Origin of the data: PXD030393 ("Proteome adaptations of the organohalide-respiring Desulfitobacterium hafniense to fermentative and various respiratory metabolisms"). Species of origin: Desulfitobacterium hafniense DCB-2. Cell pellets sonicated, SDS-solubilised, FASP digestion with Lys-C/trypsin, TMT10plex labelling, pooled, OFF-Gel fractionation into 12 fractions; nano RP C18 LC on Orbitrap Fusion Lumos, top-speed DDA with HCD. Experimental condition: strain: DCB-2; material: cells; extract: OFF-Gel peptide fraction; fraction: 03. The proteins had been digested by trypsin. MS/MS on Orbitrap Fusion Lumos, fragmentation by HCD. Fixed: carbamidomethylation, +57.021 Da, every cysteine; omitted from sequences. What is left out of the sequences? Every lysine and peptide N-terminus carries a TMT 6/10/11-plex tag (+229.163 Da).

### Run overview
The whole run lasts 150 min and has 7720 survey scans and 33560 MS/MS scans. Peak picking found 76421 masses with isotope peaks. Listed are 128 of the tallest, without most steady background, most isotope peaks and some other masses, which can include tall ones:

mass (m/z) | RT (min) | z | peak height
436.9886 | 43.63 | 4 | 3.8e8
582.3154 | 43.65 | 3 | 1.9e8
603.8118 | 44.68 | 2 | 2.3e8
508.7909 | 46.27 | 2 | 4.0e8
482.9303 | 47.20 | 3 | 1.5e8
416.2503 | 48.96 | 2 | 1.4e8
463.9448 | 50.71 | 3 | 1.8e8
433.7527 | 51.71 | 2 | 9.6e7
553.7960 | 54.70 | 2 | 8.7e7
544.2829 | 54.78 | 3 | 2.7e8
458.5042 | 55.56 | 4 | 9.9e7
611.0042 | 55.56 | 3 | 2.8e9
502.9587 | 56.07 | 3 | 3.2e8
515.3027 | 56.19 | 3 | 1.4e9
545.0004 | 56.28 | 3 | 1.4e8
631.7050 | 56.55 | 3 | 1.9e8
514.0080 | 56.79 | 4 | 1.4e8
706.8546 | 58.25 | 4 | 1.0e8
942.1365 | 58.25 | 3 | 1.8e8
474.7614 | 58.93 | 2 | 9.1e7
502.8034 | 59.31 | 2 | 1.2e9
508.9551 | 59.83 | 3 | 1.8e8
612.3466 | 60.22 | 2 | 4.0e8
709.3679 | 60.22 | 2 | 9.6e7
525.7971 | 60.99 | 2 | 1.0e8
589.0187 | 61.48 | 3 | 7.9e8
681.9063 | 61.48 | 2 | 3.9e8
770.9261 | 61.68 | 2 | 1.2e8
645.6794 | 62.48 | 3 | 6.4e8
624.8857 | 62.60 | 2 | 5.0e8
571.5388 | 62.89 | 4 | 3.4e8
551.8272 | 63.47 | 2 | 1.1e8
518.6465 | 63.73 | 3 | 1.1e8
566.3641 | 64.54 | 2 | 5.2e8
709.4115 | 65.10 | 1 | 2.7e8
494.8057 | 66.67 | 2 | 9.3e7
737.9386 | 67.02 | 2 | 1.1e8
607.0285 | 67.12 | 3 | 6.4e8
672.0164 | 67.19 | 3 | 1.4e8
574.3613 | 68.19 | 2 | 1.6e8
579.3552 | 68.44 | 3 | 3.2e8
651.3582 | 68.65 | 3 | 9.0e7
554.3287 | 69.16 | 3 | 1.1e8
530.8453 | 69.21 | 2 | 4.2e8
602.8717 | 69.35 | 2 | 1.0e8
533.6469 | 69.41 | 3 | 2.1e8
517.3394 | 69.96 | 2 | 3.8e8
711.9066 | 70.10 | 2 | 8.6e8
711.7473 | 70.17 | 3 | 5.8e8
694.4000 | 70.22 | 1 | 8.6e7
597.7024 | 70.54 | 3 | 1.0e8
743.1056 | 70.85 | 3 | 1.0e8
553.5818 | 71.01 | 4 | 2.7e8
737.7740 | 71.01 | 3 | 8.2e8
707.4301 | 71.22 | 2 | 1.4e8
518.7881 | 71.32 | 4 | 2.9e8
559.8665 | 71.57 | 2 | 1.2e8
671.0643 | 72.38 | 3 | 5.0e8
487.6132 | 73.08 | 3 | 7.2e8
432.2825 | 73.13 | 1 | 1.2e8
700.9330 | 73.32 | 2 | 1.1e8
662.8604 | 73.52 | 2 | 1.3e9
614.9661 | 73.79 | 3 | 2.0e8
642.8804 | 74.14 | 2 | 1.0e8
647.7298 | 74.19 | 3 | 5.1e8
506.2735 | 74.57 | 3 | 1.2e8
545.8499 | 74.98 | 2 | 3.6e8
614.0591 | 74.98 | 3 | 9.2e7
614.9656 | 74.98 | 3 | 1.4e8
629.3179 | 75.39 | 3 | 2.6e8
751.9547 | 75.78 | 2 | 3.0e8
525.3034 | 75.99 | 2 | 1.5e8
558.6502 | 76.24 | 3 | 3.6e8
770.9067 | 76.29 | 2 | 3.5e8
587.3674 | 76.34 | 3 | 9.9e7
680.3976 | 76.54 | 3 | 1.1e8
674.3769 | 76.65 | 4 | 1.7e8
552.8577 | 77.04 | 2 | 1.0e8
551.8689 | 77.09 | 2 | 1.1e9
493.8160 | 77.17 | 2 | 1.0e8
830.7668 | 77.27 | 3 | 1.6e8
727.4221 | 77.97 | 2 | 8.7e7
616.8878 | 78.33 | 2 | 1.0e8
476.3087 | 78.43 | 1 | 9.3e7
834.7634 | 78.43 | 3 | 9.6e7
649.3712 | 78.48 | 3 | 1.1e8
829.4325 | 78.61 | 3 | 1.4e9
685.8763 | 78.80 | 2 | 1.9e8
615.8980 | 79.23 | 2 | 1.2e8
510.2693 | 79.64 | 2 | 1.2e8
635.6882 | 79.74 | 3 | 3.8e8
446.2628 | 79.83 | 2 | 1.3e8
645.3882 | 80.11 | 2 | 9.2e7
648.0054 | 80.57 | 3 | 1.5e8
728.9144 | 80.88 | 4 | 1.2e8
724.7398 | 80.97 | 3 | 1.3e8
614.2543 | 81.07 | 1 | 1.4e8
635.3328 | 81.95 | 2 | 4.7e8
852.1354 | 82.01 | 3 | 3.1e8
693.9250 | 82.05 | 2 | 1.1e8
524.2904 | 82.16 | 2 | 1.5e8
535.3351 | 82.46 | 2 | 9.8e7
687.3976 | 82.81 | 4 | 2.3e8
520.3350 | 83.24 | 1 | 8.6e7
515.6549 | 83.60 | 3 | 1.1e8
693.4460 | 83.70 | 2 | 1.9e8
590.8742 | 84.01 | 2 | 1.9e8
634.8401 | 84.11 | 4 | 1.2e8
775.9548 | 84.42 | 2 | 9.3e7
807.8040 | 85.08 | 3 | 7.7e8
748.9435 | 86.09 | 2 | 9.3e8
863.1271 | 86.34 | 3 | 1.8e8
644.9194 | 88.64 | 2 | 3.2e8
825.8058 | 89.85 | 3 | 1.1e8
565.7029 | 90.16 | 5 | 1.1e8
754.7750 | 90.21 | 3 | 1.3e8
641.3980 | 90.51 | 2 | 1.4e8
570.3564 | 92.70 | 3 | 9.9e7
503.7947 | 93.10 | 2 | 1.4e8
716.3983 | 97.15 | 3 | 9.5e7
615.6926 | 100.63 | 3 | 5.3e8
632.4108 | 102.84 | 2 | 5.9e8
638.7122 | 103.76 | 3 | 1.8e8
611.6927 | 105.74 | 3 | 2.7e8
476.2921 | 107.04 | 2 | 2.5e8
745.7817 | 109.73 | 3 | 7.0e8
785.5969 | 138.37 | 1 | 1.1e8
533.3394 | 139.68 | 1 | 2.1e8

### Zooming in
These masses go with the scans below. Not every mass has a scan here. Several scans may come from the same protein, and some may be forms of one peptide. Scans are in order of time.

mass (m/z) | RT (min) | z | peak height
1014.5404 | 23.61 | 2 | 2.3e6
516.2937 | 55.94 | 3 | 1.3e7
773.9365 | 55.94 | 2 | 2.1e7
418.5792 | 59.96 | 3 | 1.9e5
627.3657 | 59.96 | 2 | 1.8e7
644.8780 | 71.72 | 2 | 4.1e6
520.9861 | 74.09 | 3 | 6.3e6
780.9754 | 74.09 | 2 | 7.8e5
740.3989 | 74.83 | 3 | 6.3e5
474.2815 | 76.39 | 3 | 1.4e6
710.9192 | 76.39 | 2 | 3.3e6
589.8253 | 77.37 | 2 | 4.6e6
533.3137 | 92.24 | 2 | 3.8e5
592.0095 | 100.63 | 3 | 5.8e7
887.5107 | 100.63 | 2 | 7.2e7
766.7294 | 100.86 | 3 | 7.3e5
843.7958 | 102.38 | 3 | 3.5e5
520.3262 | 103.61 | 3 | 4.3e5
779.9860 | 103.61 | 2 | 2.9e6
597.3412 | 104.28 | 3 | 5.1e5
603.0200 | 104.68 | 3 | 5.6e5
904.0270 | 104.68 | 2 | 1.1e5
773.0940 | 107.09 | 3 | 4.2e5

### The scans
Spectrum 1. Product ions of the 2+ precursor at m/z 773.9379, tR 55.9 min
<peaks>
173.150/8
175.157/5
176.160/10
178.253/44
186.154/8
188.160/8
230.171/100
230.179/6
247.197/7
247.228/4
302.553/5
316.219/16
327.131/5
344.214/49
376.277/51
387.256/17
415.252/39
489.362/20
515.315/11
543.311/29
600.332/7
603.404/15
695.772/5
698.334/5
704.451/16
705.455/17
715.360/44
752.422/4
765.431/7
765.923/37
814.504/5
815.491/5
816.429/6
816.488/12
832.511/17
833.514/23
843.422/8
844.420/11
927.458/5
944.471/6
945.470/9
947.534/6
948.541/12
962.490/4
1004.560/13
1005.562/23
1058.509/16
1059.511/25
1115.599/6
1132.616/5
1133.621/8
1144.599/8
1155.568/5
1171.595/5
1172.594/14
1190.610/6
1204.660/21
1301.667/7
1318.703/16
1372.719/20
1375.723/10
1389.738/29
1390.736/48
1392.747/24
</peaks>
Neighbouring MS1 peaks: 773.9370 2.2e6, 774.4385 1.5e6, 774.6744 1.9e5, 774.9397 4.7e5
Ranked matches: {"NAQGDQTNLK": "very strong"}
Protein: ABC transporter substrate-binding protein (Dhaf_4553, B8FWQ6)
Peaks accounted for:
<peaks>
173.150/8 "n/a"
175.157/5 "n/a"
176.160/10 "n/a"
178.253/44 "n/a"
186.154/8 "n/a"
188.160/8 "n/a"
230.171/100 "whole tag"
230.179/6 "n/a"
247.197/7 "n/a"
247.228/4 "n/a"
302.553/5 "n/a"
316.219/16 "a1"
327.131/5 "n/a"
344.214/49 "b1"
376.277/51 "y1"
387.256/17 "a2"
415.252/39 "b2"
489.362/20 "y2"
515.315/11 "a3"
543.311/29 "b3"
600.332/7 "b4"
603.404/15 "y3"
695.772/5 "n/a"
698.334/5 "b5-NH3"
704.451/16 "y4"
705.455/17 "n/a"
715.360/44 "b5"
752.422/4 "n/a"
765.431/7 "n/a"
765.923/37 "n/a"
814.504/5 "y5-H2O"
815.491/5 "y5-NH3"
816.429/6 "n/a"
816.488/12 "n/a"
832.511/17 "y5"
833.514/23 "n/a"
843.422/8 "b6"
844.420/11 "n/a"
927.458/5 "n/a"
944.471/6 "b7"
945.470/9 "n/a"
947.534/6 "y6"
948.541/12 "n/a"
962.490/4 "n/a"
1004.560/13 "y7"
1005.562/23 "n/a"
1058.509/16 "b8"
1059.511/25 "n/a"
1115.599/6 "y8-NH3"
1132.616/5 "y8"
1133.621/8 "n/a"
1144.599/8 "n/a"
1155.568/5 "n/a"
1171.595/5 "b9"
1172.594/14 "n/a"
1190.610/6 "n/a"
1204.660/21 "n/a"
1301.667/7 "n/a"
1318.703/16 "n/a"
1372.719/20 "n/a"
1375.723/10 "n/a"
1389.738/29 "n/a"
1390.736/48 "n/a"
1392.747/24 "n/a"
</peaks>

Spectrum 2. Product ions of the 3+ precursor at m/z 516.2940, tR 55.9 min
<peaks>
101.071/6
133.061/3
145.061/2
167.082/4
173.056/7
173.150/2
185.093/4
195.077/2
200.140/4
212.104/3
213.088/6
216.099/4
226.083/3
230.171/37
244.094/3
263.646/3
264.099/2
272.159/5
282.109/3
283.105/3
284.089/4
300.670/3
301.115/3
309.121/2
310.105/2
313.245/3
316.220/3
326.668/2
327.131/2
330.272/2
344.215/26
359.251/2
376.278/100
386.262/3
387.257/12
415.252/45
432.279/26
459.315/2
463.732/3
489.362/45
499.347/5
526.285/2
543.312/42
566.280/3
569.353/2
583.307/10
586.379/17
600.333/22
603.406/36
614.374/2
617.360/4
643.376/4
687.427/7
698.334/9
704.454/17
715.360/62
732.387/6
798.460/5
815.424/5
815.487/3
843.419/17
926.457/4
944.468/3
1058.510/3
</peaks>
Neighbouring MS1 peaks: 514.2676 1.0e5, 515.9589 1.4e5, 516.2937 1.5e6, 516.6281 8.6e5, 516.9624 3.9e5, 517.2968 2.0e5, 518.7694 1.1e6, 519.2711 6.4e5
The same neutral mass as scan 1, at another charge and at about the same time. Recurring here: scan 1's b5, b6, b7, b8, y1, y2, y3 and y4.
Ranked matches: {"NAQGDQTNLK": "very strong"}
Protein: ABC transporter substrate-binding protein (Dhaf_4553, B8FWQ6)
Peaks accounted for:
<peaks>
101.071/6 "imm(Q)"
133.061/3 "n/a"
145.061/2 "internal GD-CO"
167.082/4 "n/a"
173.056/7 "internal GD"
173.150/2 "n/a"
185.093/4 "n/a"
195.077/2 "n/a"
200.140/4 "n/a"
212.104/3 "n/a"
213.088/6 "n/a"
216.099/4 "internal TN"
226.083/3 "n/a"
230.171/37 "whole tag"
244.094/3 "internal DQ"
263.646/3 "n/a"
264.099/2 "n/a"
272.159/5 "n/a"
282.109/3 "n/a"
283.105/3 "n/a"
284.089/4 "n/a"
300.670/3 "n/a"
301.115/3 "internal QGD"
309.121/2 "n/a"
310.105/2 "n/a"
313.245/3 "n/a"
316.220/3 "a1"
326.668/2 "n/a"
327.131/2 "n/a"
330.272/2 "n/a"
344.215/26 "b1"
359.251/2 "y1-NH3"
376.278/100 "y1"
386.262/3 "n/a"
387.257/12 "a2"
415.252/45 "b2"
432.279/26 "n/a"
459.315/2 "n/a"
463.732/3 "n/a"
489.362/45 "y2"
499.347/5 "n/a"
526.285/2 "b3-NH3"
543.312/42 "b3"
566.280/3 "n/a"
569.353/2 "n/a"
583.307/10 "b4-NH3"
586.379/17 "y3-NH3"
600.333/22 "b4"
603.406/36 "y3"
614.374/2 "n/a"
617.360/4 "n/a"
643.376/4 "n/a"
687.427/7 "y4-NH3"
698.334/9 "b5-NH3"
704.454/17 "y4"
715.360/62 "b5"
732.387/6 "n/a"
798.460/5 "n/a"
815.424/5 "a6"
815.487/3 "y5-NH3"
843.419/17 "b6"
926.457/4 "b7-H2O"
944.468/3 "b7"
1058.510/3 "b8"
</peaks>

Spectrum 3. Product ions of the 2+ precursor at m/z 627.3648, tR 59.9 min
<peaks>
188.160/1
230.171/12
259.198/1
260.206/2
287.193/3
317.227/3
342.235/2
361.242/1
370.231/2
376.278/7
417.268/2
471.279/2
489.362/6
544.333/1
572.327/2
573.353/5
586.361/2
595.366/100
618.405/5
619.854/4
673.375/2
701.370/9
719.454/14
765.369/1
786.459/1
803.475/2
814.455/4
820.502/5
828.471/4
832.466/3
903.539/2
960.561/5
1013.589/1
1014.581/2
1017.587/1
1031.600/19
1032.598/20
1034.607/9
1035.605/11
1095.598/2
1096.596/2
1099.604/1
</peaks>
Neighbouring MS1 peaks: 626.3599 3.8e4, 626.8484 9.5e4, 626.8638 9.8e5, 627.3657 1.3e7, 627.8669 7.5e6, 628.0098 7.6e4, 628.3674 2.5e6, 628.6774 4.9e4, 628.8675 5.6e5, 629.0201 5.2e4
Ranked matches: {"GM[+15.9949]TTELK": "very strong"}
Protein: Chaperonin GroEL (groEL, B8FNT7)
Peaks accounted for:
<peaks>
188.160/1 "n/a"
230.171/12 "whole tag"
259.198/1 "a1"
260.206/2 "n/a"
287.193/3 "b1"
317.227/3 "n/a"
342.235/2 "n/a"
361.242/1 "n/a"
370.231/2 "b2-CH4SO"
376.278/7 "y1"
417.268/2 "n/a"
471.279/2 "b3-CH4SO"
489.362/6 "y2"
544.333/1 "n/a"
572.327/2 "b4-CH4SO"
573.353/5 "n/a"
586.361/2 "n/a"
595.366/100 "parent-CH4SO^2"
618.405/5 "y3"
619.854/4 "n/a"
673.375/2 "n/a"
701.370/9 "b5-CH4SO"
719.454/14 "y4"
765.369/1 "b5"
786.459/1 "n/a"
803.475/2 "y5-NH3"
814.455/4 "b6-CH4SO"
820.502/5 "y5"
828.471/4 "n/a"
832.466/3 "n/a"
903.539/2 "y6-CH4SO"
960.561/5 "n/a"
1013.589/1 "n/a"
1014.581/2 "n/a"
1017.587/1 "n/a"
1031.600/19 "n/a"
1032.598/20 "n/a"
1034.607/9 "n/a"
1035.605/11 "n/a"
1095.598/2 "n/a"
1096.596/2 "n/a"
1099.604/1 "n/a"
</peaks>

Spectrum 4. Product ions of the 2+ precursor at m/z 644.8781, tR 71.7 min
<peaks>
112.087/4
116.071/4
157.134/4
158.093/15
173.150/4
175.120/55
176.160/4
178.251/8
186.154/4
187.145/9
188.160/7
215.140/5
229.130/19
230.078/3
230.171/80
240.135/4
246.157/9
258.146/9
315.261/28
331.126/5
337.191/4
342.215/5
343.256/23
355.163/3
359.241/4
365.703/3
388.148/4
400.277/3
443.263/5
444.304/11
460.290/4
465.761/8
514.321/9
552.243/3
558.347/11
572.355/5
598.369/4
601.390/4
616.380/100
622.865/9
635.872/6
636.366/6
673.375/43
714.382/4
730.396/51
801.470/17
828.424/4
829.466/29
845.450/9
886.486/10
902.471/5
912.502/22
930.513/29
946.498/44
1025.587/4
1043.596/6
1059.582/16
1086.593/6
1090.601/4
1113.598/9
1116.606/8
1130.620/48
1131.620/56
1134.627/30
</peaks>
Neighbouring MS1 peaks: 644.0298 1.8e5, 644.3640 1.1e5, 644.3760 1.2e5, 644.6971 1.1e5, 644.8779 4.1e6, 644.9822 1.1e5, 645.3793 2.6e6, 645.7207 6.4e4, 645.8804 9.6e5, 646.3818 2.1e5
Ranked matches: {"ITNDGVTIAR": "very strong"}
Protein: Chaperonin GroEL (groEL, B8FNT7)
Peaks accounted for:
<peaks>
112.087/4 "imm(R-NH3)"
116.071/4 "n/a"
157.134/4 "n/a"
158.093/15 "y1-NH3"
173.150/4 "n/a"
175.120/55 "y1"
176.160/4 "n/a"
178.251/8 "n/a"
186.154/4 "n/a"
187.145/9 "internal TI-CO"
188.160/7 "n/a"
215.140/5 "internal TI"
229.130/19 "y2-NH3"
230.078/3 "internal ND"
230.171/80 "whole tag"
240.135/4 "internal GVT-H2O"
246.157/9 "y2"
258.146/9 "internal GVT"
315.261/28 "a1"
331.126/5 "internal TND"
337.191/4 "n/a"
342.215/5 "y3-NH3"
343.256/23 "b1"
355.163/3 "n/a"
359.241/4 "y3"
365.703/3 "n/a"
388.148/4 "internal TNDG"
400.277/3 "n/a"
443.263/5 "y4-NH3"
444.304/11 "b2"
460.290/4 "y4"
465.761/8 "n/a"
514.321/9 "n/a"
552.243/3 "n/a"
558.347/11 "b3"
572.355/5 "n/a"
598.369/4 "y6-H2O"
601.390/4 "n/a"
616.380/100 "y6"
622.865/9 "n/a"
635.872/6 "parent-H2O^2"
636.366/6 "parent-NH3^2"
673.375/43 "b4"
714.382/4 "y7-NH3"
730.396/51 "b5"
801.470/17 "a6"
828.424/4 "y8-NH3"
829.466/29 "b6"
845.450/9 "y8"
886.486/10 "n/a"
902.471/5 "n/a"
912.502/22 "b7-H2O"
930.513/29 "b7"
946.498/44 "y9"
1025.587/4 "b8-H2O"
1043.596/6 "b8"
1059.582/16 "n/a"
1086.593/6 "n/a"
1090.601/4 "n/a"
1113.598/9 "n/a"
1116.606/8 "n/a"
1130.620/48 "n/a"
1131.620/56 "n/a"
1134.627/30 "n/a"
</peaks>

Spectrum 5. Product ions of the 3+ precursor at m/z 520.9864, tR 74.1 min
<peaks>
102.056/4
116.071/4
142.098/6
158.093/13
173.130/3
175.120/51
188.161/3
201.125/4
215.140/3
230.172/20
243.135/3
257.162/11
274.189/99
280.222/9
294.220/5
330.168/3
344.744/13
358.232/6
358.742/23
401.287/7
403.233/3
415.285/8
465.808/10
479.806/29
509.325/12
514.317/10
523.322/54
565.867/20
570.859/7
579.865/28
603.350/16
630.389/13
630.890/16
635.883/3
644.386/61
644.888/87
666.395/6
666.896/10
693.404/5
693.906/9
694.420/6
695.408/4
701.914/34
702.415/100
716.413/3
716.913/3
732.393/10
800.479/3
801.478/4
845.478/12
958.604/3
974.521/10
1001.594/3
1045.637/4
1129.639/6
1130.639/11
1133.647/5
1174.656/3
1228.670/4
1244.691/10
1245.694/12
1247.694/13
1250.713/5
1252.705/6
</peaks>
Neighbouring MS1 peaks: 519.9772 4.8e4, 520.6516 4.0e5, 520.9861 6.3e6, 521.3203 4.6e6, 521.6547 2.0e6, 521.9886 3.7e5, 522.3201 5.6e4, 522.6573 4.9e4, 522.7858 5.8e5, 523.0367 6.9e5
Ranked matches: {"KELESLEVR": "very strong"}
Protein: Peptide chain release factor 2 (prfB, B8FYY9)
Peaks accounted for:
<peaks>
102.056/4 "imm(E)"
116.071/4 "n/a"
142.098/6 "n/a"
158.093/13 "y1-NH3"
173.130/3 "internal SL-CO"
175.120/51 "y1"
188.161/3 "n/a"
201.125/4 "internal SL"
215.140/3 "internal EL-CO"
230.172/20 "whole tag"
243.135/3 "internal EL"
257.162/11 "y2-NH3"
274.189/99 "y2"
280.222/9 "n/a"
294.220/5 "b1^2"
330.168/3 "internal LES"
344.744/13 "n/a"
358.232/6 "n/a"
358.742/23 "b2^2"
401.287/7 "n/a"
403.233/3 "y3"
415.285/8 "b3^2"
465.808/10 "n/a"
479.806/29 "b4^2"
509.325/12 "n/a"
514.317/10 "b5-H2O^2"
523.322/54 "b5^2"
565.867/20 "n/a"
570.859/7 "b6-H2O^2"
579.865/28 "b6^2"
603.350/16 "y5"
630.389/13 "n/a"
630.890/16 "n/a"
635.883/3 "n/a"
644.386/61 "b7^2"
644.888/87 "b7^2 iso1"
666.395/6 "n/a"
666.896/10 "n/a"
693.404/5 "n/a"
693.906/9 "n/a"
694.420/6 "n/a"
695.408/4 "n/a"
701.914/34 "n/a"
702.415/100 "n/a"
716.413/3 "n/a"
716.913/3 "n/a"
732.393/10 "y6"
800.479/3 "n/a"
801.478/4 "n/a"
845.478/12 "y7"
958.604/3 "b4"
974.521/10 "y8"
1001.594/3 "n/a"
1045.637/4 "b5"
1129.639/6 "n/a"
1130.639/11 "n/a"
1133.647/5 "n/a"
1174.656/3 "n/a"
1228.670/4 "n/a"
1244.691/10 "n/a"
1245.694/12 "n/a"
1247.694/13 "n/a"
1250.713/5 "n/a"
1252.705/6 "n/a"
</peaks>

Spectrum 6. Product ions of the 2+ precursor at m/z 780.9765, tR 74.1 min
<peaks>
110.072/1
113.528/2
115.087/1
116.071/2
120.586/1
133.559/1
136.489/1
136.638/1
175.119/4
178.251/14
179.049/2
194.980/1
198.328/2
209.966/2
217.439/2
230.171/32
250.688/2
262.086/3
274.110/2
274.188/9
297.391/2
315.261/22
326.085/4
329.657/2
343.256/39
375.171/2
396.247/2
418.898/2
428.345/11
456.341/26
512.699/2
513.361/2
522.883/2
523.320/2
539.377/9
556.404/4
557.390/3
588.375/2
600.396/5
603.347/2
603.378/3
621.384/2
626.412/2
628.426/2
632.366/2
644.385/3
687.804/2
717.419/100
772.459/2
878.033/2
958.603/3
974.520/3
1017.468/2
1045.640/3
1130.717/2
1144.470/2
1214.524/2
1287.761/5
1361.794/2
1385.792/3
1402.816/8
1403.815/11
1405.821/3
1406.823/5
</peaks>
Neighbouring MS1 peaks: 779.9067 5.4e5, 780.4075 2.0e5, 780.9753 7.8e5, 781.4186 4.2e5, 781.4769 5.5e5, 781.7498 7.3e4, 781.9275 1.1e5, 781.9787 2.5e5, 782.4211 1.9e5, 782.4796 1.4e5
The same neutral mass as scan 5, at another charge and at about the same time. The peaks in common include that scan's b4, b5, b5^2, b7^2, y1, y2, y5 and y8.
Ranked matches: {"KELESLEVR": "strong"}
Protein: Peptide chain release factor 2 (prfB, B8FYY9)
Peaks accounted for:
<peaks>
110.072/1 "n/a"
113.528/2 "n/a"
115.087/1 "n/a"
116.071/2 "n/a"
120.586/1 "n/a"
133.559/1 "n/a"
136.489/1 "n/a"
136.638/1 "n/a"
175.119/4 "y1"
178.251/14 "n/a"
179.049/2 "n/a"
194.980/1 "n/a"
198.328/2 "n/a"
209.966/2 "n/a"
217.439/2 "n/a"
230.171/32 "whole tag"
250.688/2 "n/a"
262.086/3 "n/a"
274.110/2 "n/a"
274.188/9 "y2"
297.391/2 "n/a"
315.261/22 "n/a"
326.085/4 "n/a"
329.657/2 "n/a"
343.256/39 "n/a"
375.171/2 "n/a"
396.247/2 "n/a"
418.898/2 "n/a"
428.345/11 "n/a"
456.341/26 "n/a"
512.699/2 "n/a"
513.361/2 "n/a"
522.883/2 "n/a"
523.320/2 "b5^2"
539.377/9 "n/a"
556.404/4 "n/a"
557.390/3 "n/a"
588.375/2 "n/a"
600.396/5 "n/a"
603.347/2 "y5"
603.378/3 "n/a"
621.384/2 "n/a"
626.412/2 "n/a"
628.426/2 "n/a"
632.366/2 "n/a"
644.385/3 "b7^2"
687.804/2 "n/a"
717.419/100 "n/a"
772.459/2 "parent-NH3^2"
878.033/2 "n/a"
958.603/3 "b4"
974.520/3 "y8"
1017.468/2 "n/a"
1045.640/3 "b5"
1130.717/2 "n/a"
1144.470/2 "n/a"
1214.524/2 "n/a"
1287.761/5 "b7"
1361.794/2 "n/a"
1385.792/3 "n/a"
1402.816/8 "n/a"
1403.815/11 "n/a"
1405.821/3 "n/a"
1406.823/5 "n/a"
</peaks>

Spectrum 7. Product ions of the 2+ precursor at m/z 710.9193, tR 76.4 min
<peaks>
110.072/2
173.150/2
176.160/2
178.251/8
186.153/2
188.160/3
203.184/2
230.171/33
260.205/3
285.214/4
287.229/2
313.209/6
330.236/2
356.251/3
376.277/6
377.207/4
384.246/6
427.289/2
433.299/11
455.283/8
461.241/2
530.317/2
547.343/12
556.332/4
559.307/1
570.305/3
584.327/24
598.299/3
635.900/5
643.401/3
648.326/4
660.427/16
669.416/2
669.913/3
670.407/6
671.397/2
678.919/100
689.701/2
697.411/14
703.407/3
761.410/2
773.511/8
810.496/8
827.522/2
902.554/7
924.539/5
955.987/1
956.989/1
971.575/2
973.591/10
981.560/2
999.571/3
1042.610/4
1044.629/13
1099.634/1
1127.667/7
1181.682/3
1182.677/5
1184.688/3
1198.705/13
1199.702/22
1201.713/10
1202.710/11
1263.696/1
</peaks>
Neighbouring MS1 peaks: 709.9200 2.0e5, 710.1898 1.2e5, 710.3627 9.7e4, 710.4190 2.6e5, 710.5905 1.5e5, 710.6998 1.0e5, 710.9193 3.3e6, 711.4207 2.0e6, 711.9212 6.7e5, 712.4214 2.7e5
Ranked matches: {"M[+15.9949]AAEILNGK": "very strong"}
Protein: ABC transporter substrate-binding protein (Dhaf_4553, B8FWQ6)
Peaks accounted for:
<peaks>
110.072/2 "n/a"
173.150/2 "n/a"
176.160/2 "n/a"
178.251/8 "n/a"
186.153/2 "n/a"
188.160/3 "n/a"
203.184/2 "n/a"
230.171/33 "whole tag"
260.205/3 "n/a"
285.214/4 "n/a"
287.229/2 "n/a"
313.209/6 "n/a"
330.236/2 "n/a"
356.251/3 "n/a"
376.277/6 "y1"
377.207/4 "b1"
384.246/6 "b2-CH4SO"
427.289/2 "n/a"
433.299/11 "y2"
455.283/8 "b3-CH4SO"
461.241/2 "n/a"
530.317/2 "y3-NH3"
547.343/12 "y3"
556.332/4 "n/a"
559.307/1 "n/a"
570.305/3 "n/a"
584.327/24 "b4-CH4SO"
598.299/3 "n/a"
635.900/5 "n/a"
643.401/3 "y4-NH3"
648.326/4 "b4"
660.427/16 "y4"
669.416/2 "n/a"
669.913/3 "n/a"
670.407/6 "n/a"
671.397/2 "n/a"
678.919/100 "parent-CH4SO^2"
689.701/2 "n/a"
697.411/14 "b5-CH4SO"
703.407/3 "n/a"
761.410/2 "b5"
773.511/8 "y5"
810.496/8 "b6-CH4SO"
827.522/2 "n/a"
902.554/7 "y6"
924.539/5 "b7-CH4SO"
955.987/1 "n/a"
956.989/1 "n/a"
971.575/2 "n/a"
973.591/10 "y7"
981.560/2 "b8-CH4SO"
999.571/3 "n/a"
1042.610/4 "n/a"
1044.629/13 "y8"
1099.634/1 "n/a"
1127.667/7 "n/a"
1181.682/3 "n/a"
1182.677/5 "n/a"
1184.688/3 "n/a"
1198.705/13 "n/a"
1199.702/22 "n/a"
1201.713/10 "n/a"
1202.710/11 "n/a"
1263.696/1 "n/a"
</peaks>

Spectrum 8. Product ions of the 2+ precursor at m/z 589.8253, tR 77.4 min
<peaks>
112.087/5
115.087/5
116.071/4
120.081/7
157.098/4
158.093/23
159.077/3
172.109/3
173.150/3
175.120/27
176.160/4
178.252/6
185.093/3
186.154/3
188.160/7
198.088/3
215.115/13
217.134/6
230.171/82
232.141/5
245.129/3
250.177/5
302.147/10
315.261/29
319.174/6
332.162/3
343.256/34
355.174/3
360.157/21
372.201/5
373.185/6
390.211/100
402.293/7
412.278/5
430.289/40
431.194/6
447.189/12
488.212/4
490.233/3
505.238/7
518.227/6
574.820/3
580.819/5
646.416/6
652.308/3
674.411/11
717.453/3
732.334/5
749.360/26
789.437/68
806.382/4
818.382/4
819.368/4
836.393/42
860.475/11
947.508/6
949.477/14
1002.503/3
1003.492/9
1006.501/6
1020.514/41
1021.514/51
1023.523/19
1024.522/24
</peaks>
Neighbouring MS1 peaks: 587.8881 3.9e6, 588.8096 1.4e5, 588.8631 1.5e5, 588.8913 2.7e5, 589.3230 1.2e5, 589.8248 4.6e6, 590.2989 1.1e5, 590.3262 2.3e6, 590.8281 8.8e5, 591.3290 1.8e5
Ranked matches: {"ISPFDASGR": "very strong"}
Protein: Peptide chain release factor 2 (prfB, B8FYY9)
Peaks accounted for:
<peaks>
112.087/5 "imm(R-NH3)"
115.087/5 "n/a"
116.071/4 "n/a"
120.081/7 "imm(F)"
157.098/4 "internal SP-CO"
158.093/23 "y1-NH3"
159.077/3 "internal AS"
172.109/3 "n/a"
173.150/3 "n/a"
175.120/27 "y1"
176.160/4 "n/a"
178.252/6 "n/a"
185.093/3 "internal SP"
186.154/3 "n/a"
188.160/7 "n/a"
198.088/3 "n/a"
215.115/13 "y2-NH3"
217.134/6 "internal PF-CO"
230.171/82 "whole tag"
232.141/5 "y2"
245.129/3 "internal PF"
250.177/5 "n/a"
302.147/10 "y3-NH3"
315.261/29 "a1"
319.174/6 "y3"
332.162/3 "internal SPF"
343.256/34 "b1"
355.174/3 "n/a"
360.157/21 "internal PFD"
372.201/5 "y4-H2O"
373.185/6 "y4-NH3"
390.211/100 "y4"
402.293/7 "a2"
412.278/5 "b2-H2O"
430.289/40 "b2"
431.194/6 "internal PFDA"
447.189/12 "internal SPFD"
488.212/4 "y5-NH3"
490.233/3 "n/a"
505.238/7 "y5"
518.227/6 "internal PFDAS"
574.820/3 "n/a"
580.819/5 "parent-H2O^2"
646.416/6 "a4"
652.308/3 "y6"
674.411/11 "b4"
717.453/3 "n/a"
732.334/5 "y7-NH3"
749.360/26 "y7"
789.437/68 "b5"
806.382/4 "n/a"
818.382/4 "y8-H2O"
819.368/4 "y8-NH3"
836.393/42 "y8"
860.475/11 "b6"
947.508/6 "b7"
949.477/14 "n/a"
1002.503/3 "n/a"
1003.492/9 "n/a"
1006.501/6 "n/a"
1020.514/41 "n/a"
1021.514/51 "n/a"
1023.523/19 "n/a"
1024.522/24 "n/a"
</peaks>

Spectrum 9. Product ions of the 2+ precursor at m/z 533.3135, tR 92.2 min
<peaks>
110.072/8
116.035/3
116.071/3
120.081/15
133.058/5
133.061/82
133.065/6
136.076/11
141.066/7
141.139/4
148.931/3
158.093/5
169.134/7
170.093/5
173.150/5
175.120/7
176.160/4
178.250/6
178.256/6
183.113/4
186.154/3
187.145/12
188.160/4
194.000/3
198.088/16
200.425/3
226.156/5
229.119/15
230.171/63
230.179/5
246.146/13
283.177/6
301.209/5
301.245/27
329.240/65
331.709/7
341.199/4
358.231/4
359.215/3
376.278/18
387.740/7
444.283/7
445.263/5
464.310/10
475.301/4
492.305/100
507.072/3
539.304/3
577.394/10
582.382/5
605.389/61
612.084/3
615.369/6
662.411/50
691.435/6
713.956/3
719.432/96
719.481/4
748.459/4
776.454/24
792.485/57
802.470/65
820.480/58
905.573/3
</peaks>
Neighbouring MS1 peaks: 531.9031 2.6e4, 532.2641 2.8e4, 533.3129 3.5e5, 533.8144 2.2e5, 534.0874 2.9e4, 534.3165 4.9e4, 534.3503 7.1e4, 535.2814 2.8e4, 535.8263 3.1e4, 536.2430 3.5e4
Ranked matches: {"VYLGGTLN": "very strong"}
Protein: Heat-inducible transcription repressor HrcA (hrcA, B8FUN6)
Peaks accounted for:
<peaks>
110.072/8 "n/a"
116.035/3 "y1-NH3"
116.071/3 "n/a"
120.081/15 "n/a"
133.058/5 "n/a"
133.061/82 "y1"
133.065/6 "n/a"
136.076/11 "imm(Y)"
141.066/7 "n/a"
141.139/4 "n/a"
148.931/3 "n/a"
158.093/5 "n/a"
169.134/7 "n/a"
170.093/5 "n/a"
173.150/5 "n/a"
175.120/7 "n/a"
176.160/4 "n/a"
178.250/6 "n/a"
178.256/6 "n/a"
183.113/4 "n/a"
186.154/3 "n/a"
187.145/12 "n/a"
188.160/4 "n/a"
194.000/3 "n/a"
198.088/16 "n/a"
200.425/3 "n/a"
226.156/5 "n/a"
229.119/15 "y2-NH3"
230.171/63 "whole tag"
230.179/5 "n/a"
246.146/13 "y2"
283.177/6 "n/a"
301.209/5 "n/a"
301.245/27 "a1"
329.240/65 "b1"
331.709/7 "n/a"
341.199/4 "n/a"
358.231/4 "n/a"
359.215/3 "n/a"
376.278/18 "n/a"
387.740/7 "n/a"
444.283/7 "n/a"
445.263/5 "n/a"
464.310/10 "a2"
475.301/4 "n/a"
492.305/100 "b2"
507.072/3 "n/a"
539.304/3 "n/a"
577.394/10 "a3"
582.382/5 "n/a"
605.389/61 "b3"
612.084/3 "n/a"
615.369/6 "n/a"
662.411/50 "b4"
691.435/6 "a5"
713.956/3 "n/a"
719.432/96 "b5"
719.481/4 "n/a"
748.459/4 "n/a"
776.454/24 "n/a"
792.485/57 "a6"
802.470/65 "b6-H2O"
820.480/58 "b6"
905.573/3 "n/a"
</peaks>

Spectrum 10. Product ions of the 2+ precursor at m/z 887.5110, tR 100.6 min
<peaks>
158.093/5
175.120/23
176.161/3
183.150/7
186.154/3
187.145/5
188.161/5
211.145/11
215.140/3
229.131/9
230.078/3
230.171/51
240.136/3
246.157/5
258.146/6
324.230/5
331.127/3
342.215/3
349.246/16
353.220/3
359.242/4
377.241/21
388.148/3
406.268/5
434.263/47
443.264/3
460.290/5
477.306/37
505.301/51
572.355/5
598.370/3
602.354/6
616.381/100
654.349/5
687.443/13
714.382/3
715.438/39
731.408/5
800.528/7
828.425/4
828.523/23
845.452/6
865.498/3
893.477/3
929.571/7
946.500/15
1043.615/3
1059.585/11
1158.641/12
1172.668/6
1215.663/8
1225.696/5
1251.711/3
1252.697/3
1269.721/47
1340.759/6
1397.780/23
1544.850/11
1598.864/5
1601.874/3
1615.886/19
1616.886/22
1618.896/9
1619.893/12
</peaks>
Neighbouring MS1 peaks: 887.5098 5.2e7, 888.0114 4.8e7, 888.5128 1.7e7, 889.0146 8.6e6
Compared with scan 4, this peptide measures about 485.27 Da heavier. Recurring here: that scan's y1, y2, y3, y4, y6, y8 and y9. Shifted by that mass: that scan's b1 to 828.52 (b6 here), b2 to 929.57 (b7 here), b3 to 1043.62 (b8 here), b4 to 1158.64 (b9 here), b5 to 1215.66 (b10 here).
Ranked matches: {"FGAPLITNDGVTIAR": "very strong"}
Protein: Chaperonin GroEL (groEL, B8FNT7)
Peaks accounted for:
<peaks>
158.093/5 "y1-NH3"
175.120/23 "y1"
176.161/3 "n/a"
183.150/7 "internal PL-CO"
186.154/3 "n/a"
187.145/5 "internal IT-CO"
188.161/5 "n/a"
211.145/11 "internal PL"
215.140/3 "internal IT"
229.131/9 "y2-NH3"
230.078/3 "internal ND"
230.171/51 "whole tag"
240.136/3 "internal GVT-H2O"
246.157/5 "y2"
258.146/6 "internal GVT"
324.230/5 "internal PLI"
331.127/3 "internal TND"
342.215/3 "y3-NH3"
349.246/16 "a1"
353.220/3 "n/a"
359.242/4 "y3"
377.241/21 "b1"
388.148/3 "internal TNDG"
406.268/5 "a2"
434.263/47 "b2"
443.264/3 "y4-NH3"
460.290/5 "y4"
477.306/37 "a3"
505.301/51 "b3"
572.355/5 "n/a"
598.370/3 "y6-H2O"
602.354/6 "b4"
616.381/100 "y6"
654.349/5 "internal PLITND"
687.443/13 "a5"
714.382/3 "y7-NH3"
715.438/39 "b5"
731.408/5 "y7"
800.528/7 "a6"
828.425/4 "y8-NH3"
828.523/23 "b6"
845.452/6 "y8"
865.498/3 "n/a"
893.477/3 "n/a"
929.571/7 "b7"
946.500/15 "y9"
1043.615/3 "b8"
1059.585/11 "y10"
1158.641/12 "b9"
1172.668/6 "y11"
1215.663/8 "b10"
1225.696/5 "n/a"
1251.711/3 "y12-H2O"
1252.697/3 "y12-NH3"
1269.721/47 "y12"
1340.759/6 "y13"
1397.780/23 "y14"
1544.850/11 "n/a"
1598.864/5 "n/a"
1601.874/3 "n/a"
1615.886/19 "n/a"
1616.886/22 "n/a"
1618.896/9 "n/a"
1619.893/12 "n/a"
</peaks>

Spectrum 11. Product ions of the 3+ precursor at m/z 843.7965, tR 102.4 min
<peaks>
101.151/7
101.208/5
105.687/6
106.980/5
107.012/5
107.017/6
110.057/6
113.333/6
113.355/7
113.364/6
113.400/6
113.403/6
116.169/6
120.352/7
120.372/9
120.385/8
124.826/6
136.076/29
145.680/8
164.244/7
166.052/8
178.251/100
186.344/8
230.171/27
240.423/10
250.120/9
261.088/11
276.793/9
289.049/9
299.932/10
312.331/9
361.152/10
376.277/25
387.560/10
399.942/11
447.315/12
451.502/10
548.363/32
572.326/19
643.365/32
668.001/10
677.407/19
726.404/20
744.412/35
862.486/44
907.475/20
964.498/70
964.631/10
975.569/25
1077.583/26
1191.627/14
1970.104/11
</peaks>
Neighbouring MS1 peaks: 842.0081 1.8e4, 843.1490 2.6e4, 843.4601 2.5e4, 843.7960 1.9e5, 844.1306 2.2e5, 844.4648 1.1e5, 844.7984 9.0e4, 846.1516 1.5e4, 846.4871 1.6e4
Ranked matches: {"DGGLATYGINYTVLGQETAK": "very strong"}
Protein: ABC transporter substrate-binding protein (Dhaf_4553, B8FWQ6)
Peaks accounted for:
<peaks>
101.151/7 "n/a"
101.208/5 "n/a"
105.687/6 "n/a"
106.980/5 "n/a"
107.012/5 "n/a"
107.017/6 "n/a"
110.057/6 "n/a"
113.333/6 "n/a"
113.355/7 "n/a"
113.364/6 "n/a"
113.400/6 "n/a"
113.403/6 "n/a"
116.169/6 "n/a"
120.352/7 "n/a"
120.372/9 "n/a"
120.385/8 "n/a"
124.826/6 "n/a"
136.076/29 "imm(Y)"
145.680/8 "n/a"
164.244/7 "n/a"
166.052/8 "n/a"
178.251/100 "n/a"
186.344/8 "n/a"
230.171/27 "whole tag"
240.423/10 "n/a"
250.120/9 "n/a"
261.088/11 "n/a"
276.793/9 "n/a"
289.049/9 "n/a"
299.932/10 "n/a"
312.331/9 "n/a"
361.152/10 "n/a"
376.277/25 "y1"
387.560/10 "n/a"
399.942/11 "n/a"
447.315/12 "y2"
451.502/10 "n/a"
548.363/32 "y3"
572.326/19 "b4"
643.365/32 "b5"
668.001/10 "n/a"
677.407/19 "y4"
726.404/20 "b6-H2O"
744.412/35 "b6"
862.486/44 "y6"
907.475/20 "b7"
964.498/70 "b8"
964.631/10 "n/a"
975.569/25 "y7"
1077.583/26 "b9"
1191.627/14 "b10"
1970.104/11 "n/a"
</peaks>

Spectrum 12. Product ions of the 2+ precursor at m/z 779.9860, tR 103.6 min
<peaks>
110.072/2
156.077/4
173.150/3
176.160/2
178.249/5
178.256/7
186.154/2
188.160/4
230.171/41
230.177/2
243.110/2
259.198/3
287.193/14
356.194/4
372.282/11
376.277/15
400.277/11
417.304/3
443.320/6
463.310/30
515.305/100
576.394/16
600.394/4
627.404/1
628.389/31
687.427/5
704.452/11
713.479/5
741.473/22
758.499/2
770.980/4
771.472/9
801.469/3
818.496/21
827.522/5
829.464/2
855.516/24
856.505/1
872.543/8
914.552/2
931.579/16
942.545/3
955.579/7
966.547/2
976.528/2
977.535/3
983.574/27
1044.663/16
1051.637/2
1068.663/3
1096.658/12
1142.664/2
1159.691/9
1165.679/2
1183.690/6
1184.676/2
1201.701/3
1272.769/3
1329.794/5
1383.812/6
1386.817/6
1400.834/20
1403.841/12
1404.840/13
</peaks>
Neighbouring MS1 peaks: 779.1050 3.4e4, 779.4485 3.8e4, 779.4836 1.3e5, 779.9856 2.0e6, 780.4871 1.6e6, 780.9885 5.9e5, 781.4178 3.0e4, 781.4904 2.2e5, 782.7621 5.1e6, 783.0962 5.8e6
Ranked matches: {"GLDILNQISK": "very strong"}
Protein: PilT protein domain protein (Dhaf_0393, B8G1T7)
Peaks accounted for:
<peaks>
110.072/2 "n/a"
156.077/4 "n/a"
173.150/3 "n/a"
176.160/2 "n/a"
178.249/5 "n/a"
178.256/7 "n/a"
186.154/2 "n/a"
188.160/4 "n/a"
230.171/41 "whole tag"
230.177/2 "n/a"
243.110/2 "internal NQ"
259.198/3 "a1"
287.193/14 "b1"
356.194/4 "internal LNQ"
372.282/11 "a2"
376.277/15 "y1"
400.277/11 "b2"
417.304/3 "n/a"
443.320/6 "n/a"
463.310/30 "y2"
515.305/100 "b3"
576.394/16 "y3"
600.394/4 "a4"
627.404/1 "n/a"
628.389/31 "b4"
687.427/5 "y4-NH3"
704.452/11 "y4"
713.479/5 "a5"
741.473/22 "b5"
758.499/2 "n/a"
770.980/4 "parent-H2O^2"
771.472/9 "parent-NH3^2"
801.469/3 "y5-NH3"
818.496/21 "y5"
827.522/5 "a6"
829.464/2 "n/a"
855.516/24 "b6"
856.505/1 "n/a"
872.543/8 "n/a"
914.552/2 "y6-NH3"
931.579/16 "y6"
942.545/3 "n/a"
955.579/7 "a7"
966.547/2 "b7-NH3"
976.528/2 "n/a"
977.535/3 "n/a"
983.574/27 "b7"
1044.663/16 "y7"
1051.637/2 "n/a"
1068.663/3 "a8"
1096.658/12 "b8"
1142.664/2 "y8-NH3"
1159.691/9 "y8"
1165.679/2 "b9-H2O"
1183.690/6 "b9"
1184.676/2 "n/a"
1201.701/3 "n/a"
1272.769/3 "y9"
1329.794/5 "n/a"
1383.812/6 "n/a"
1386.817/6 "n/a"
1400.834/20 "n/a"
1403.841/12 "n/a"
1404.840/13 "n/a"
</peaks>

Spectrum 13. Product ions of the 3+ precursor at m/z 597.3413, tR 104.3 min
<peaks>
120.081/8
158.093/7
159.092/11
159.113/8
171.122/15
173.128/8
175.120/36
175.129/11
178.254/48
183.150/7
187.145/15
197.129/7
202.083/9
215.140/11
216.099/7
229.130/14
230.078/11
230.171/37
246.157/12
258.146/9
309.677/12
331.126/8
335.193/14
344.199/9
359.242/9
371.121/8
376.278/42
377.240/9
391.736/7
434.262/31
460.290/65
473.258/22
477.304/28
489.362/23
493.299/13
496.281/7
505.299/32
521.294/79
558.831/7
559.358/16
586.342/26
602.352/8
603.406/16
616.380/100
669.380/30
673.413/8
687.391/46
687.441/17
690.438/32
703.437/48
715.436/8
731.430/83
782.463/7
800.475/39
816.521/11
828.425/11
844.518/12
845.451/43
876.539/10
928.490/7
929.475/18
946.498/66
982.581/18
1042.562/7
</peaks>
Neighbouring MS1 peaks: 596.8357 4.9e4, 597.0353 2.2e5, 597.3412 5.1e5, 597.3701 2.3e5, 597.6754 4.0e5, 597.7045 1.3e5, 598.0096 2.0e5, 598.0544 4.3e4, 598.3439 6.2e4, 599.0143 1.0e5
Against scan 10, this peptide measures about 15.99 Da heavier. The peaks in common include that scan's b3, y1, y2, y3, y4, y6, y8 and y9. Shifted by that mass: that scan's b5 to 731.43, b6 to 844.52.
Ranked matches: {"FGAP[+15.9949]LITNDGVTIAR": "moderate"}
Protein: Chaperonin GroEL (groEL, B8FNT7), if the peptide is right
Peaks accounted for:
<peaks>
120.081/8 "imm(F)"
158.093/7 "y1-NH3"
159.092/11 "n/a"
159.113/8 "n/a"
171.122/15 "n/a"
173.128/8 "n/a"
175.120/36 "y1"
175.129/11 "n/a"
178.254/48 "n/a"
183.150/7 "n/a"
187.145/15 "internal IT-CO"
197.129/7 "internal IT-H2O"
202.083/9 "internal ND-CO"
215.140/11 "internal IT"
216.099/7 "internal TN"
229.130/14 "y2-NH3"
230.078/11 "internal ND"
230.171/37 "whole tag"
246.157/12 "y2"
258.146/9 "internal GVT"
309.677/12 "n/a"
331.126/8 "internal TND"
335.193/14 "n/a"
344.199/9 "n/a"
359.242/9 "y3"
371.121/8 "n/a"
376.278/42 "n/a"
377.240/9 "b1"
391.736/7 "n/a"
434.262/31 "b2"
460.290/65 "y4"
473.258/22 "n/a"
477.304/28 "a3"
489.362/23 "n/a"
493.299/13 "n/a"
496.281/7 "n/a"
505.299/32 "b3"
521.294/79 "y10-H2O^2"
558.831/7 "n/a"
559.358/16 "y5"
586.342/26 "n/a"
602.352/8 "n/a"
603.406/16 "n/a"
616.380/100 "y6"
669.380/30 "n/a"
673.413/8 "n/a"
687.391/46 "n/a"
687.441/17 "n/a"
690.438/32 "n/a"
703.437/48 "a5"
715.436/8 "n/a"
731.430/83 "b5"
782.463/7 "n/a"
800.475/39 "n/a"
816.521/11 "a6"
828.425/11 "y8-NH3"
844.518/12 "b6"
845.451/43 "y8"
876.539/10 "n/a"
928.490/7 "y9-H2O"
929.475/18 "y9-NH3"
946.498/66 "y9"
982.581/18 "n/a"
1042.562/7 "n/a"
</peaks>

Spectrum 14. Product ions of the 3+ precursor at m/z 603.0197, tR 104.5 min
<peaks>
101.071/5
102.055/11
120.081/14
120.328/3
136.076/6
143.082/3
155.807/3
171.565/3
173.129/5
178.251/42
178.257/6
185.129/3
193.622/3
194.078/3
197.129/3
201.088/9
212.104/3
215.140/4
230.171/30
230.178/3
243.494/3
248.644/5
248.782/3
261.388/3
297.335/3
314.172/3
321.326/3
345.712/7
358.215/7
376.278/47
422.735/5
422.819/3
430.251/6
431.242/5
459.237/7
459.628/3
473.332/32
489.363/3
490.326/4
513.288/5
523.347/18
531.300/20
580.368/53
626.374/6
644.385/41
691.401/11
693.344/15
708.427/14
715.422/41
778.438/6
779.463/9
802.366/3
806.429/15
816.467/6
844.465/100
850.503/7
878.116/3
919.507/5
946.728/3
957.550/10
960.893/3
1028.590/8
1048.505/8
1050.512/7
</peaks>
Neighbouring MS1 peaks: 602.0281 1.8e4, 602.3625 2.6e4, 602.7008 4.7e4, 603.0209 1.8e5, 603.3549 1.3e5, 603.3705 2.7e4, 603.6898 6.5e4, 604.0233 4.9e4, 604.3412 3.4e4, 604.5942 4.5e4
Ranked matches: {"EATIAELAAQGFK": "very strong"}
Protein: ABC transporter substrate-binding protein (Dhaf_4553, B8FWQ6)
Peaks accounted for:
<peaks>
101.071/5 "imm(Q)"
102.055/11 "imm(E)"
120.081/14 "imm(F)"
120.328/3 "n/a"
136.076/6 "n/a"
143.082/3 "internal AA"
155.807/3 "n/a"
171.565/3 "n/a"
173.129/5 "n/a"
178.251/42 "n/a"
178.257/6 "n/a"
185.129/3 "internal IA"
193.622/3 "n/a"
194.078/3 "n/a"
197.129/3 "internal TI-H2O"
201.088/9 "internal AE"
212.104/3 "n/a"
215.140/4 "internal TI"
230.171/30 "whole tag"
230.178/3 "n/a"
243.494/3 "n/a"
248.644/5 "n/a"
248.782/3 "n/a"
261.388/3 "n/a"
297.335/3 "n/a"
314.172/3 "internal IAE"
321.326/3 "n/a"
345.712/7 "n/a"
358.215/7 "n/a"
376.278/47 "y1"
422.735/5 "n/a"
422.819/3 "n/a"
430.251/6 "b2"
431.242/5 "n/a"
459.237/7 "n/a"
459.628/3 "n/a"
473.332/32 "n/a"
489.363/3 "n/a"
490.326/4 "n/a"
513.288/5 "b3-H2O"
523.347/18 "y2"
531.300/20 "b3"
580.368/53 "y3"
626.374/6 "b4-H2O"
644.385/41 "b4"
691.401/11 "y4-NH3"
693.344/15 "n/a"
708.427/14 "y4"
715.422/41 "b5"
778.438/6 "n/a"
779.463/9 "y5"
802.366/3 "n/a"
806.429/15 "n/a"
816.467/6 "a6"
844.465/100 "b6"
850.503/7 "y6"
878.116/3 "n/a"
919.507/5 "n/a"
946.728/3 "n/a"
957.550/10 "b7"
960.893/3 "n/a"
1028.590/8 "b8"
1048.505/8 "n/a"
1050.512/7 "n/a"
</peaks>

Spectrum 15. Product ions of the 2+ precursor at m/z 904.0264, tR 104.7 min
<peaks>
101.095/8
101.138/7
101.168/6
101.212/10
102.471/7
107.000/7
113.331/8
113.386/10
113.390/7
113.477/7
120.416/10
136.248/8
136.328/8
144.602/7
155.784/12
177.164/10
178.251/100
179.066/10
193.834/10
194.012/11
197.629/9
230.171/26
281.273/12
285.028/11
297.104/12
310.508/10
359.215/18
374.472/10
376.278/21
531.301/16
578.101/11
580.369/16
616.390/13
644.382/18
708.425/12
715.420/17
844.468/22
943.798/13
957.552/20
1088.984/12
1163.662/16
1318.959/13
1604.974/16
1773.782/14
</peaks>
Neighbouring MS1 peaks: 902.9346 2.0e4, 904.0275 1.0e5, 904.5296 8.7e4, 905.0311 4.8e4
The same neutral mass as scan 14, at another charge and at about the same time. The peaks in common include that scan's b3, b4, b5, b6, b7, y1, y3 and y4.
Ranked matches: {"EATIAELAAQGFK": "very strong"}
Protein: ABC transporter substrate-binding protein (Dhaf_4553, B8FWQ6)
Peaks accounted for:
<peaks>
101.095/8 "n/a"
101.138/7 "n/a"
101.168/6 "n/a"
101.212/10 "n/a"
102.471/7 "n/a"
107.000/7 "n/a"
113.331/8 "n/a"
113.386/10 "n/a"
113.390/7 "n/a"
113.477/7 "n/a"
120.416/10 "n/a"
136.248/8 "n/a"
136.328/8 "n/a"
144.602/7 "n/a"
155.784/12 "n/a"
177.164/10 "n/a"
178.251/100 "n/a"
179.066/10 "n/a"
193.834/10 "n/a"
194.012/11 "n/a"
197.629/9 "n/a"
230.171/26 "whole tag"
281.273/12 "n/a"
285.028/11 "n/a"
297.104/12 "n/a"
310.508/10 "n/a"
359.215/18 "b1"
374.472/10 "n/a"
376.278/21 "y1"
531.301/16 "b3"
578.101/11 "n/a"
580.369/16 "y3"
616.390/13 "a4"
644.382/18 "b4"
708.425/12 "y4"
715.420/17 "b5"
844.468/22 "b6"
943.798/13 "n/a"
957.552/20 "b7"
1088.984/12 "n/a"
1163.662/16 "y9"
1318.959/13 "n/a"
1604.974/16 "n/a"
1773.782/14 "n/a"
</peaks>

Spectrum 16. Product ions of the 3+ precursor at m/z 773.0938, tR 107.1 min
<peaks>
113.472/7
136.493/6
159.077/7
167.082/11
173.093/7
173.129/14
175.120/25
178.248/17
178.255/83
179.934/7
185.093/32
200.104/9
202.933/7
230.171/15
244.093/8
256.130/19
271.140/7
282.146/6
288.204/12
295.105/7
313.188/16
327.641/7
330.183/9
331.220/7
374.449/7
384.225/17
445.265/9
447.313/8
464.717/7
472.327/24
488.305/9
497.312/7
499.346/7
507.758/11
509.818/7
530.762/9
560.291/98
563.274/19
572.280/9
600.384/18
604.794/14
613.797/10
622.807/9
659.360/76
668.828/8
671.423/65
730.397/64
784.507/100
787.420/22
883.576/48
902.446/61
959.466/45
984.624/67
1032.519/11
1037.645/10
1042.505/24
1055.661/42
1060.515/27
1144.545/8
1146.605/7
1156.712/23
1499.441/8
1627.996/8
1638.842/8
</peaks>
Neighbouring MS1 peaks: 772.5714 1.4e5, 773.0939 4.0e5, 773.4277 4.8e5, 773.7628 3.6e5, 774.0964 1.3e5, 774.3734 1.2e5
Ranked matches: {"TNDVAGDGTTTATVLAQAIIR": "very strong"}
Protein: Chaperonin GroEL (groEL, B8FNT7)
Peaks accounted for:
<peaks>
113.472/7 "n/a"
136.493/6 "n/a"
159.077/7 "internal GT"
167.082/11 "n/a"
173.093/7 "internal TA"
173.129/14 "n/a"
175.120/25 "y1"
178.248/17 "n/a"
178.255/83 "n/a"
179.934/7 "n/a"
185.093/32 "n/a"
200.104/9 "internal AQ"
202.933/7 "n/a"
230.171/15 "whole tag"
244.093/8 "internal AGD"
256.130/19 "n/a"
271.140/7 "internal AQA"
282.146/6 "n/a"
288.204/12 "y2"
295.105/7 "n/a"
313.188/16 "internal LAQ"
327.641/7 "n/a"
330.183/9 "n/a"
331.220/7 "b1"
374.449/7 "n/a"
384.225/17 "internal LAQA"
445.265/9 "b2"
447.313/8 "n/a"
464.717/7 "n/a"
472.327/24 "y4"
488.305/9 "n/a"
497.312/7 "n/a"
499.346/7 "n/a"
507.758/11 "n/a"
509.818/7 "n/a"
530.762/9 "n/a"
560.291/98 "b3"
563.274/19 "n/a"
572.280/9 "n/a"
600.384/18 "y5"
604.794/14 "n/a"
613.797/10 "n/a"
622.807/9 "n/a"
659.360/76 "b4"
668.828/8 "n/a"
671.423/65 "y6"
730.397/64 "b5"
784.507/100 "y7"
787.420/22 "b6"
883.576/48 "y8"
902.446/61 "b7"
959.466/45 "b8"
984.624/67 "y9"
1032.519/11 "a9"
1037.645/10 "y10-H2O"
1042.505/24 "b9-H2O"
1055.661/42 "y10"
1060.515/27 "b9"
1144.545/8 "b10-NH3"
1146.605/7 "n/a"
1156.712/23 "y11"
1499.441/8 "n/a"
1627.996/8 "n/a"
1638.842/8 "n/a"
</peaks>

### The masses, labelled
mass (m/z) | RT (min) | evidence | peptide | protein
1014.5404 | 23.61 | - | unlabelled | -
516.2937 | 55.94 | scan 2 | NAQGDQTNLK | ABC transporter substrate-binding protein (B8FWQ6)
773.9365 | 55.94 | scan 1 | NAQGDQTNLK | ABC transporter substrate-binding protein (B8FWQ6)
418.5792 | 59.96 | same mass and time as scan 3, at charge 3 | GM[+15.9949]TTELK | groEL
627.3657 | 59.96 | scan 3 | GM[+15.9949]TTELK | groEL
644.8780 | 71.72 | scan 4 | ITNDGVTIAR | groEL
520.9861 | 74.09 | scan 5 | KELESLEVR | prfB
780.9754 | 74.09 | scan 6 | KELESLEVR | prfB
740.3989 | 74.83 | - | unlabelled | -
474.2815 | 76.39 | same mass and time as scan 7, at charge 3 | M[+15.9949]AAEILNGK | ABC transporter substrate-binding protein (B8FWQ6)
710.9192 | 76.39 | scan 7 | M[+15.9949]AAEILNGK | ABC transporter substrate-binding protein (B8FWQ6)
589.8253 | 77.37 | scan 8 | ISPFDASGR | prfB
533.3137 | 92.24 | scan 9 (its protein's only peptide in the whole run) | VYLGGTLN | hrcA (rests on one peptide)
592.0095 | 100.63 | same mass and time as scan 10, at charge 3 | FGAPLITNDGVTIAR | groEL
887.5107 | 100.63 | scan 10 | FGAPLITNDGVTIAR | groEL
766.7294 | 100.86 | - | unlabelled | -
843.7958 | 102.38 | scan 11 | DGGLATYGINYTVLGQETAK | ABC transporter substrate-binding protein (B8FWQ6)
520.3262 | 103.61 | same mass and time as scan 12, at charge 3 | GLDILNQISK | PilT protein domain protein (B8G1T7)
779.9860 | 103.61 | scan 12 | GLDILNQISK | PilT protein domain protein (B8G1T7)
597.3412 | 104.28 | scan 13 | FGAP[+15.9949]LITNDGVTIAR (uncertain) | groEL, if the peptide is right
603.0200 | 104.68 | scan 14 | EATIAELAAQGFK | ABC transporter substrate-binding protein (B8FWQ6)
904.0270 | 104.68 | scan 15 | EATIAELAAQGFK | ABC transporter substrate-binding protein (B8FWQ6)
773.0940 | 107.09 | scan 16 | TNDVAGDGTTTATVLAQAIIR | groEL

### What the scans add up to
- Scans 1, 2, 7, 11, 14 and 15: 4 peptides of ABC transporter substrate-binding protein (Dhaf_4553, B8FWQ6). These scans cover residues 52-64, 75-84 and 258-286 of its 329 residues.
- Scans 3, 4, 10 and 16: 4 peptides of Chaperonin GroEL (groEL, B8FNT7). These scans cover residues 43-57, 80-100 and 180-186 of its 544 residues. Scan 13 may belong here too.
- Scans 5, 6 and 8: 2 peptides of Peptide chain release factor 2 (prfB, B8FYY9). These scans cover residues 7-15 and 202-210 of its 368 residues.